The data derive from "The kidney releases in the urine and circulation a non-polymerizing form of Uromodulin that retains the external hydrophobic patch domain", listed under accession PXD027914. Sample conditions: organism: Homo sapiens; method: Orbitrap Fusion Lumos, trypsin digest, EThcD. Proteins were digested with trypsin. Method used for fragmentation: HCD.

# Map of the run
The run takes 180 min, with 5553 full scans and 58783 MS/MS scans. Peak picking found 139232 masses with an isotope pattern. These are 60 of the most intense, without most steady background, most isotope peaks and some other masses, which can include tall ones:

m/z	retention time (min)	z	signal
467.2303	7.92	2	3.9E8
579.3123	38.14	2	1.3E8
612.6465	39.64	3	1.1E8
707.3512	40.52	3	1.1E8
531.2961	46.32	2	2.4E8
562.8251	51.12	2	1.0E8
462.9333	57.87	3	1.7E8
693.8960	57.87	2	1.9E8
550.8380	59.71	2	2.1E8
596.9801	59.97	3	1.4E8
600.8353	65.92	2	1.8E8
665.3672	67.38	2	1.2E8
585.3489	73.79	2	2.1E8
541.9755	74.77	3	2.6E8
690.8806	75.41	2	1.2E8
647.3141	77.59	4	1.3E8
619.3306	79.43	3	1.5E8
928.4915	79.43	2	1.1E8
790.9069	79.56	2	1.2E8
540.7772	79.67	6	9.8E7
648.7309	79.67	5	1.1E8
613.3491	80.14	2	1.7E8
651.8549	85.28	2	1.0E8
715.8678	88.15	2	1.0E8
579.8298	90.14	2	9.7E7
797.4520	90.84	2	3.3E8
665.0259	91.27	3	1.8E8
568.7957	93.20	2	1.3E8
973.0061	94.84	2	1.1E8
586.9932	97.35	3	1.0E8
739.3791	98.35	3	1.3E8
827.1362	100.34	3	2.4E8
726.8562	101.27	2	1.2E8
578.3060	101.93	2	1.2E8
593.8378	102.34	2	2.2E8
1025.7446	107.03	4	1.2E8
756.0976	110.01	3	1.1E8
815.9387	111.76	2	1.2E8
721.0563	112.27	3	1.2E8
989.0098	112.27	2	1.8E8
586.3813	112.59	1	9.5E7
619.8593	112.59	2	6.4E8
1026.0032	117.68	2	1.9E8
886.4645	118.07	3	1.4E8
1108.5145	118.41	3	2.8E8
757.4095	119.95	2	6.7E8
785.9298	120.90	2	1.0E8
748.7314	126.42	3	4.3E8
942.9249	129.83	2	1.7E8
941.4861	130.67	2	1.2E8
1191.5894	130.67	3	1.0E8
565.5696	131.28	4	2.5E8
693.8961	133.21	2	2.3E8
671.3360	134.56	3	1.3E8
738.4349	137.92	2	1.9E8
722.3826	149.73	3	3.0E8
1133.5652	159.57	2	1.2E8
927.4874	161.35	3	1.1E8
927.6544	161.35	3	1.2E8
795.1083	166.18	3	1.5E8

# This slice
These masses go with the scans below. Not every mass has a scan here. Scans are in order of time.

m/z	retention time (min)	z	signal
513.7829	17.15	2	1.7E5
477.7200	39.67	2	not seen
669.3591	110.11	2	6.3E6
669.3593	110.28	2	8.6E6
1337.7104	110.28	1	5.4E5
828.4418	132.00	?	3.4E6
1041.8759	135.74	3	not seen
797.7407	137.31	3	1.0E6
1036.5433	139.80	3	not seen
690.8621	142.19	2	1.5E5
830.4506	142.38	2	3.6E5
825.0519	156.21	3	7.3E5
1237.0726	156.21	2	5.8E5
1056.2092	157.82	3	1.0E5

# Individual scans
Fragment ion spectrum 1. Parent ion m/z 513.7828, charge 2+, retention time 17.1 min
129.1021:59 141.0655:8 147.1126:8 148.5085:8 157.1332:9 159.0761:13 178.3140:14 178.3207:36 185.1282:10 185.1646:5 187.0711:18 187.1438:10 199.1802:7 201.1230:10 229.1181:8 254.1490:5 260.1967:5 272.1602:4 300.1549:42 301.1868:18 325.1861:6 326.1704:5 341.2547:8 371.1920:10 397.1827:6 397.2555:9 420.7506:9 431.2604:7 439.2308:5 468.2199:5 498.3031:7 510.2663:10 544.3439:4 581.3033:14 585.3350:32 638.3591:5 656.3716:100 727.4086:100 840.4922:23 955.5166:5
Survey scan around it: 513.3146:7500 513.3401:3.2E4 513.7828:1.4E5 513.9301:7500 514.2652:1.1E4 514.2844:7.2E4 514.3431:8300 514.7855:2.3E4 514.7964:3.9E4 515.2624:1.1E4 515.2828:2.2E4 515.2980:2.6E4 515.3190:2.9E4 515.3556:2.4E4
ID: ADLAASTHLK
Confidence: 99%
Alternatives: none close
Fragment matches: y1 = 147.1126, y2 = 260.1967, y3 = 397.2555, y4 = 498.3031, y5 = 585.3350, y6 = 656.3716, y7 = 727.4086, y8 = 840.4922, y8 2+ = 420.7506, y9 = 955.5166, b2 = 187.0711, b3 = 300.1549, b4 = 371.1920, y1-H2O = 129.1021, y6-H2O = 638.3591, a2 = 159.0761, a3 = 272.1602, LA-CO internal = 157.1332, LA internal = 185.1282, DL-CO internal = 201.1230, DL internal = 229.1181, ASTH internal = 397.1827, STHL internal = 439.2308

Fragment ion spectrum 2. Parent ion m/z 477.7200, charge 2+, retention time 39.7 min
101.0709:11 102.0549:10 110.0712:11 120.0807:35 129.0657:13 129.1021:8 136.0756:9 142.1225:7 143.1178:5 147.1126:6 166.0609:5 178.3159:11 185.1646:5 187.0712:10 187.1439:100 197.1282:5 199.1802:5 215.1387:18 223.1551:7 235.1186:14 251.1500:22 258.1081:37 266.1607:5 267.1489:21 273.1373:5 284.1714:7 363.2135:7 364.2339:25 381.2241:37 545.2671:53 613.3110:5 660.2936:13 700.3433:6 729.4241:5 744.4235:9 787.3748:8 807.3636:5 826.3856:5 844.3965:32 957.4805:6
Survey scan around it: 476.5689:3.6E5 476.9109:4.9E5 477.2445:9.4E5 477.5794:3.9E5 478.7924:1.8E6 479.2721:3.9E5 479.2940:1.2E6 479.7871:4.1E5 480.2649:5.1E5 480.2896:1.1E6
ID: FFDPSEGR
Confidence: 90%
Alternatives: none close
Fragment matches: y5 = 545.2671, y5 2+ = 273.1373, y6 = 660.2936, y7 = 807.3636, a2 = 267.1489, immonium E = 102.0549, immonium F = 120.0807
Looks chimeric with: TIAGEIGSSTMPHK (3+, m/z 476.91): y1 = 147.1126, b2 = 215.1387, y2 = 284.1714, y3 = 381.2241, y5 = 613.3110, y6 = 700.3433, y7 = 787.3748, y8 = 844.3965, y9 = 957.4805

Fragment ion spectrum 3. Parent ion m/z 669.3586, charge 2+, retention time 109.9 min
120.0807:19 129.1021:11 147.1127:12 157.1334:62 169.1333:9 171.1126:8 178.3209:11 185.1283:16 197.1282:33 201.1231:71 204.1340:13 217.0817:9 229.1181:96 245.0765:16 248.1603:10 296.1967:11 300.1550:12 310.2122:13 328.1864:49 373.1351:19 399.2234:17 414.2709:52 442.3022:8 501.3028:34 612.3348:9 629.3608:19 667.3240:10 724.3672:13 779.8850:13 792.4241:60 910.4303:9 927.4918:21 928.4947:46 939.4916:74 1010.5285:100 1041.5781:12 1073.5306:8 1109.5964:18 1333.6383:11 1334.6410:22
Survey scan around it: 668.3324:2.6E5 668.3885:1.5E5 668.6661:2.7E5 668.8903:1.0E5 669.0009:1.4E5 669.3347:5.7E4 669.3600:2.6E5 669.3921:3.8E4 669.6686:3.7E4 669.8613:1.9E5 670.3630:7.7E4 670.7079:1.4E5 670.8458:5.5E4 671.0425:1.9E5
ID: DLVAFYQSPLGK
Confidence: 99%
Alternatives: none close
Fragment matches: y1 = 147.1127, y2 = 204.1340, y4 = 414.2709, y5 = 501.3028, y6 = 629.3608, y7 = 792.4241, y8 = 939.4916, y9 = 1010.5285, y10 = 1109.5964, b2 = 229.1181, b3 = 328.1864, b4 = 399.2234, y1-H2O = 129.1021, y6-NH3 = 612.3348, a2 = 201.1231, VA internal = 171.1126, immonium F = 120.0807

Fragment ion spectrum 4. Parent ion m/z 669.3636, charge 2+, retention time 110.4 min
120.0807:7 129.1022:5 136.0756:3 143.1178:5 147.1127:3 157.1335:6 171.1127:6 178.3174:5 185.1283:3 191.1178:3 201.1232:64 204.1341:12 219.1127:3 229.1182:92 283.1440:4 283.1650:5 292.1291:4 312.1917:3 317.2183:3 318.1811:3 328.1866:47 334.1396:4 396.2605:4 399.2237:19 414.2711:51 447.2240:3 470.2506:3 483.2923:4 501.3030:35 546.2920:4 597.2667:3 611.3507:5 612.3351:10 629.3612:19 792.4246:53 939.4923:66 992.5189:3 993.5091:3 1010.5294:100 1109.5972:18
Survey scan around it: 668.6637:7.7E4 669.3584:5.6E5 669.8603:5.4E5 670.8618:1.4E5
Same precursor as scan 3. Shared peaks include that scan's y2, y4, y5, y6, y7, y8, y9 and y10.
ID: DLVAFYQSPLGK
Confidence: 90%
Alternatives: none close
Fragment matches: y1 = 147.1127, y2 = 204.1341, y3 = 317.2183, y4 = 414.2711, y5 = 501.3030, y6 = 629.3612, y7 = 792.4246, y8 = 939.4923, y8 2+ = 470.2506, y9 = 1010.5294, y10 = 1109.5972, b2 = 229.1182, b3 = 328.1866, b4 = 399.2237, b5 = 546.2920, y1-H2O = 129.1022, y4-H2O = 396.2605, y5-H2O = 483.2923, y6-H2O = 611.3507, y6-NH3 = 612.3351, y9-H2O = 992.5189, y9-NH3 = 993.5091, a2 = 201.1232, VA-CO internal = 143.1178, VA internal = 171.1127, AF-CO internal = 191.1178, AF internal = 219.1127, YQ internal = 292.1291, VAF internal = 318.1811, immonium F = 120.0807, immonium Y = 136.0756

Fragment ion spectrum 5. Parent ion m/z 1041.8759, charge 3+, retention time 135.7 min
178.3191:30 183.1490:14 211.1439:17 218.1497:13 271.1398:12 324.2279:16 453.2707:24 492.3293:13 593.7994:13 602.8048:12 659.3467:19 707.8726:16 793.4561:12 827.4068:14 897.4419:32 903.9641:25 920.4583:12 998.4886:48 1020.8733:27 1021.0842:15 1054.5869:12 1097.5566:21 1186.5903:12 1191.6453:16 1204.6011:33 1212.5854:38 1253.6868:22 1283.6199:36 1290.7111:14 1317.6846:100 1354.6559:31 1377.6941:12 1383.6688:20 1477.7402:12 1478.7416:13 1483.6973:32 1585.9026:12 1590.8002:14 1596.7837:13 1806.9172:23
ID: M[Oxidation]VAGTTHLYTLLPIIEAADVTGHDAAEVAK
Confidence: 90%
Alternatives: none close
Fragment matches: y2 = 218.1497, y9 = 897.4419, y10 = 998.4886, y11 = 1097.5566, y12 = 1212.5854, y13 = 1283.6199, y14 = 1354.6559, y15 = 1483.6973, y16 = 1596.7837, y18 = 1806.9172, y18 2+ = 903.9641, b8 = 827.4068, b11 = 1204.6011, b11 2+ = 602.8048, b12 = 1317.6846, b12 2+ = 659.3467, b13 2+ = 707.8726, b11-H2O = 1186.5903, b11-H2O 2+ = 593.7994, b12-CH4SO = 1253.6868, LP-CO internal = 183.1490, LP internal = 211.1439, LLP internal = 324.2279, PIIE internal = 453.2707

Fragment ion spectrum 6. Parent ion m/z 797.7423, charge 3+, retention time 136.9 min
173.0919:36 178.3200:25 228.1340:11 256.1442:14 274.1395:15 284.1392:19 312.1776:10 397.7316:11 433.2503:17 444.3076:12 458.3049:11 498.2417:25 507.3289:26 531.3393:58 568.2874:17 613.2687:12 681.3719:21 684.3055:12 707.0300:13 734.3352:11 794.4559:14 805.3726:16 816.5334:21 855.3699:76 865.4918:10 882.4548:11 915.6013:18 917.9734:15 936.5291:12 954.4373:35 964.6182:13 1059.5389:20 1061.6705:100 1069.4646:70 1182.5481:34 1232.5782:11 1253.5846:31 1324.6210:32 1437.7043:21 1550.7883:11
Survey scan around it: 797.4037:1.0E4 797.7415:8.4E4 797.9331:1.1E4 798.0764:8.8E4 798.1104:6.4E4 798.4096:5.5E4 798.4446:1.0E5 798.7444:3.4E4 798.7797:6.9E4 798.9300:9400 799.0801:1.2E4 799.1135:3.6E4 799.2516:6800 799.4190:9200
ID: TATPWAGGVILAAIDVGNADGEHR
Confidence: 99%
Alternatives: none close
Fragment matches: y2 = 312.1776, y4 = 498.2417, y5 = 613.2687, y6 = 684.3055, y8 = 855.3699, y9 = 954.4373, y10 = 1069.4646, y11 = 1182.5481, y12 = 1253.5846, y13 = 1324.6210, y14 = 1437.7043, y15 = 1550.7883, y18 2+ = 882.4548, y19 2+ = 917.9734, y21 2+ = 1059.5389, b2 = 173.0919, b3 = 274.1395, PW-CO internal = 256.1442, PW internal = 284.1392, PWAGGV internal = 568.2874
Looks chimeric with: SEFEAGIAPTSAAVPPLAKPIVVGA (3+, m/z 798.11): b7 = 734.3352, b8 = 805.3726, y10 = 964.6182, y11 = 1061.6705, b13 = 1232.5782

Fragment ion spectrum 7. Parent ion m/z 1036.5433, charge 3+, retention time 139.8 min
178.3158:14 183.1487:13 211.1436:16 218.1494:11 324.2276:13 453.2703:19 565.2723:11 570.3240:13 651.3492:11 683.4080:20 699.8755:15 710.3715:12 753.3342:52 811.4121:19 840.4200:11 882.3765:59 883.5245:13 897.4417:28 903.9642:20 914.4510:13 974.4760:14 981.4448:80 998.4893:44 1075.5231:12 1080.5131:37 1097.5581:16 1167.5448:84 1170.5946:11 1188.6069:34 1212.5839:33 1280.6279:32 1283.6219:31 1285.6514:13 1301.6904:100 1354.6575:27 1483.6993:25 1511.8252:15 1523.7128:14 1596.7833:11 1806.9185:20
Relative to scan 5, the neutral mass is about 16.00 Da lighter. Shared peaks include scan 5's y11, y12, y13, y14, y15, y16, y18 and y18 2+. Shifted by that mass, divided by the ion's charge: scan 5's b8 to 811.4121, b11 to 1188.6069, b12 to 1301.6904, b12 2+ to 651.3492, b13 2+ to 699.8755.
ID: MVAGTTHLYTLLPIIEAADVTGHDAAEVAK
Confidence: 99%
Alternatives: none close
Fragment matches: y2 = 218.1494, y8 = 840.4200, y9 = 897.4417, y10 = 998.4893, y11 = 1097.5581, y12 = 1212.5839, y13 = 1283.6219, y14 = 1354.6575, y15 = 1483.6993, y16 = 1596.7833, y18 = 1806.9185, y18 2+ = 903.9642, b8 = 811.4121, b9 = 974.4760, b10 = 1075.5231, b11 = 1188.6069, b12 = 1301.6904, b12 2+ = 651.3492, b13 2+ = 699.8755, b14 = 1511.8252, y6-H2O = 570.3240, b11-H2O = 1170.5946, LP-CO internal = 183.1487, LP internal = 211.1436, LLP internal = 324.2276, PIIE internal = 453.2703
Looks chimeric with: VGKEGVITVEEGSGLENELSVVEGMQFDR (3+, m/z 1036.51): y4 = 565.2723, b7 = 683.4080, y6 = 753.3342, y7 = 882.3765, b9 = 883.5245, y8 = 981.4448, y9 = 1080.5131, y10 = 1167.5448, y11 = 1280.6279, y13 = 1523.7128

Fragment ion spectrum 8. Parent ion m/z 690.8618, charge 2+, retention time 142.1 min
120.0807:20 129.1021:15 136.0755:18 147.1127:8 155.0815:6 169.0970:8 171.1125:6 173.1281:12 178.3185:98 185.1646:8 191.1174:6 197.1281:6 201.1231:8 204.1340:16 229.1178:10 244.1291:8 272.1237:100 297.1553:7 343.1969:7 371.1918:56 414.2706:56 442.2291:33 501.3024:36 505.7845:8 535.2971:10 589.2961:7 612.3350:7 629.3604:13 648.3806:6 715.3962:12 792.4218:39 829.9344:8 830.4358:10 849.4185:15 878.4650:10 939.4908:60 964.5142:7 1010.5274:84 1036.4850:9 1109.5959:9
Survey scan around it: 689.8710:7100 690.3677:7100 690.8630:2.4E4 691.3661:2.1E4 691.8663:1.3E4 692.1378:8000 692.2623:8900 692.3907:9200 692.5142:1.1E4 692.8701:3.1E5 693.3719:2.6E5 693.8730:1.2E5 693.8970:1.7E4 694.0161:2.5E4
Relative to scan 4, the neutral mass is about 43.00 Da heavier. Shared peaks include scan 4's y2, y4, y5, y6, y7, y8, y9 and y10. Shifted by that mass: scan 4's b3 to 371.1918, b4 to 442.2291, b5 to 589.2961.
ID: [Carbamyl]-DLVAFYQSPLGK
Confidence: 85%
Alternatives: none close
Fragment matches: y1 = 147.1127, y2 = 204.1340, y4 = 414.2706, y5 = 501.3024, y6 = 629.3604, y7 = 792.4218, y8 = 939.4908, y9 = 1010.5274, y10 = 1109.5959, b2 = 272.1237, b3 = 371.1918, b4 = 442.2291, b5 = 589.2961, y1-H2O = 129.1021, y6-NH3 = 612.3350, a2 = 244.1291, a3 = 343.1969, VA internal = 171.1125, immonium F = 120.0807, immonium Y = 136.0755

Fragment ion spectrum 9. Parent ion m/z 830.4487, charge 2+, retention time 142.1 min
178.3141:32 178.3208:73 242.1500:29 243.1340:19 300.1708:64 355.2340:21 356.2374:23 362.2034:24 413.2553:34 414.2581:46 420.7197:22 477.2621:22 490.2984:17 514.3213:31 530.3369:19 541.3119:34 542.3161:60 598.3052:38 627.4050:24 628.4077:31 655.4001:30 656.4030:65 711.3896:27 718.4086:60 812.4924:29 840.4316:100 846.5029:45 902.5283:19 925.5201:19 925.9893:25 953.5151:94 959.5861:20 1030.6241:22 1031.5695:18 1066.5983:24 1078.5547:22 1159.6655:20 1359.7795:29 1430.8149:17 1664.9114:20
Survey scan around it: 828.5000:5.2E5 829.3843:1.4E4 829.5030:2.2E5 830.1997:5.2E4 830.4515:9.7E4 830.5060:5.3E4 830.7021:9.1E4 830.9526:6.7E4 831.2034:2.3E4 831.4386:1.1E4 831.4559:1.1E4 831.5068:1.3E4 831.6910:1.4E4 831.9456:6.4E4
ID: unknown

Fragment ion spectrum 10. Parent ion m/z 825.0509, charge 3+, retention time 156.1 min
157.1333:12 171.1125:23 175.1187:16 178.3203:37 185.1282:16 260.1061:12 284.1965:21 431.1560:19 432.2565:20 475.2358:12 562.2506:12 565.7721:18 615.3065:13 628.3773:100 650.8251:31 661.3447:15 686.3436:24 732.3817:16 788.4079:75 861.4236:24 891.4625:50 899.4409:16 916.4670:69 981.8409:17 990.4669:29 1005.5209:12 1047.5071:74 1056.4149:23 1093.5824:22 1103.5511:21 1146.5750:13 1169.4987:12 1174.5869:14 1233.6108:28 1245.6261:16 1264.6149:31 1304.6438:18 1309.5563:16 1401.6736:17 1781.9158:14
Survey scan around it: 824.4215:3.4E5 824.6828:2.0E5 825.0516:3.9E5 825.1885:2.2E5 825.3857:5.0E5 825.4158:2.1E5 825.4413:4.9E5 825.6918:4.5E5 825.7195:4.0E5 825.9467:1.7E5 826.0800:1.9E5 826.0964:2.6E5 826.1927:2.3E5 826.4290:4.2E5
ID: EFDGLSYEDIASVMQC[Carbamidomethyl]PVGTVR
Confidence: 99%
Alternatives: none close
Fragment matches: y1 = 175.1187, y4 = 432.2565, y6 = 628.3773, y7 = 788.4079, y8 = 916.4670, y9 = 1047.5071, y10 = 1146.5750, y11 = 1233.6108, y12 = 1304.6438, b5 = 562.2506, b9 = 1056.4149, b10 = 1169.4987, y8-NH3 = 899.4409, b4-H2O = 431.1560, b12-H2O = 1309.5563, IA-CO internal = 157.1333, GL internal = 171.1125, IA internal = 185.1282, MQ internal = 260.1061

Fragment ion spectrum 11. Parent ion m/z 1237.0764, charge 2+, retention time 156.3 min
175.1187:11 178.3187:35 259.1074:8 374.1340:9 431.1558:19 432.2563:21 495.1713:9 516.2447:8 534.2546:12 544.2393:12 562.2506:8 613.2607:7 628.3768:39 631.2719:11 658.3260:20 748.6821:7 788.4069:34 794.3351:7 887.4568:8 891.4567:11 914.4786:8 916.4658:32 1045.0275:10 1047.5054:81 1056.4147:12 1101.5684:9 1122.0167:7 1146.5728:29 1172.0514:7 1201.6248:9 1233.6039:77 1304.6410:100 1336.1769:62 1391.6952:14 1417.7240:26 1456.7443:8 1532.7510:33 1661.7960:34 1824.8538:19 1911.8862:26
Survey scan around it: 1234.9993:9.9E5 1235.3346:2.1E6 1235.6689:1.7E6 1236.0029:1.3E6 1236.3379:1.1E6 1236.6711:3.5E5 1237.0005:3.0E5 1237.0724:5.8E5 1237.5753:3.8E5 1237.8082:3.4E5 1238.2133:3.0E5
The same neutral mass as scan 10, at another charge and at about the same time. The peaks in common include that scan's y4, y6, y7, y8, y9, y10, y11 and y12.
ID: EFDGLSYEDIASVMQC[Carbamidomethyl]PVGTVR
Confidence: 99%
Alternatives: none close
Fragment matches: y1 = 175.1187, y4 = 432.2563, y6 = 628.3768, y7 = 788.4069, y8 = 916.4658, y9 = 1047.5054, y10 = 1146.5728, y11 = 1233.6039, y12 = 1304.6410, y13 = 1417.7240, y14 = 1532.7510, y15 = 1661.7960, y16 = 1824.8538, y17 = 1911.8862, b5 = 562.2506, b9 = 1056.4147, b2-H2O = 259.1074, b3-H2O = 374.1340, b4-H2O = 431.1558, b5-H2O = 544.2393, b6-H2O = 631.2719, b7-H2O = 794.3351, a5 = 534.2546, SYED internal = 495.1713

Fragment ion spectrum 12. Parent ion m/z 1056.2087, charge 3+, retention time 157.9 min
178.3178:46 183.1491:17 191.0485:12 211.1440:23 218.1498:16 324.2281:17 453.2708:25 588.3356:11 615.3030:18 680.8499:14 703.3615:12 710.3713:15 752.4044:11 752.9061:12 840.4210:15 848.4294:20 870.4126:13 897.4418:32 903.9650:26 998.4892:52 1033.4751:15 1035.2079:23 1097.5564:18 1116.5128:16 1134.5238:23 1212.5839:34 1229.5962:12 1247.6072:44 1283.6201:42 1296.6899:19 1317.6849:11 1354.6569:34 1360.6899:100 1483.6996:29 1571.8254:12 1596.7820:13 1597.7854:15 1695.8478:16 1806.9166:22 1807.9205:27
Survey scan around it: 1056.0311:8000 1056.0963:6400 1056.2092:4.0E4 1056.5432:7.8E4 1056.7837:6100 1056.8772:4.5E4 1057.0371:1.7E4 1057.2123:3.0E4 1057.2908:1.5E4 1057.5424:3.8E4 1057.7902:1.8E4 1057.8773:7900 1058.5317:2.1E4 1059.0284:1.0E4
Compared with scan 5, the neutral mass is about 43.00 Da heavier. Shared peaks include scan 5's y11, y12, y13, y14, y15, y16, y18 and y18 2+. Shifted by that mass, divided by the ion's charge: scan 5's b8 to 870.4126, b11 to 1247.6072, b12 to 1360.6899, b12 2+ to 680.8499.
ID: [Carbamyl]-M[Oxidation]VAGTTHLYTLLPIIEAADVTGHDAAEVAK
Confidence: 65%
Alternatives: none close
Fragment matches: y2 = 218.1498, y6 = 588.3356, y7 = 703.3615, y8 = 840.4210, y9 = 897.4418, y10 = 998.4892, y11 = 1097.5564, y12 = 1212.5839, y13 = 1283.6201, y14 = 1354.6569, y15 = 1483.6996, y16 = 1596.7820, y18 = 1806.9166, y18 2+ = 903.9650, b1 = 191.0485, b8 = 870.4126, b9 = 1033.4751, b10 = 1134.5238, b11 = 1247.6072, b12 = 1360.6899, b12 2+ = 680.8499, b10-H2O = 1116.5128, b11-H2O = 1229.5962, b11-H2O 2+ = 615.3030, b12-CH4SO = 1296.6899, LP-CO internal = 183.1491, LP internal = 211.1440, LLP internal = 324.2281, PIIE internal = 453.2708, y16 isotope = 1597.7854, y18 isotope = 1807.9205

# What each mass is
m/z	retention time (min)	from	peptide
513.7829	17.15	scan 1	ADLAASTHLK
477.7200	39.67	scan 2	FFDPSEGR
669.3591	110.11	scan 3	DLVAFYQSPLGK
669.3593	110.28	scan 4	DLVAFYQSPLGK
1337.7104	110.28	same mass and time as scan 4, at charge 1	DLVAFYQSPLGK
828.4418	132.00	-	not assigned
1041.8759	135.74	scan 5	M[Oxidation]VAGTTHLYTLLPIIEAADVTGHDAAEVAK
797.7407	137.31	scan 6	TATPWAGGVILAAIDVGNADGEHR
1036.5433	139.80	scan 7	MVAGTTHLYTLLPIIEAADVTGHDAAEVAK
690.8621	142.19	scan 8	[Carbamyl]-DLVAFYQSPLGK
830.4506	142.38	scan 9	not assigned
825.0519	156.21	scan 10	EFDGLSYEDIASVMQC[Carbamidomethyl]PVGTVR
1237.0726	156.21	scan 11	EFDGLSYEDIASVMQC[Carbamidomethyl]PVGTVR
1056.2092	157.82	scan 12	[Carbamyl]-M[Oxidation]VAGTTHLYTLLPIIEAADVTGHDAAEVAK (uncertain)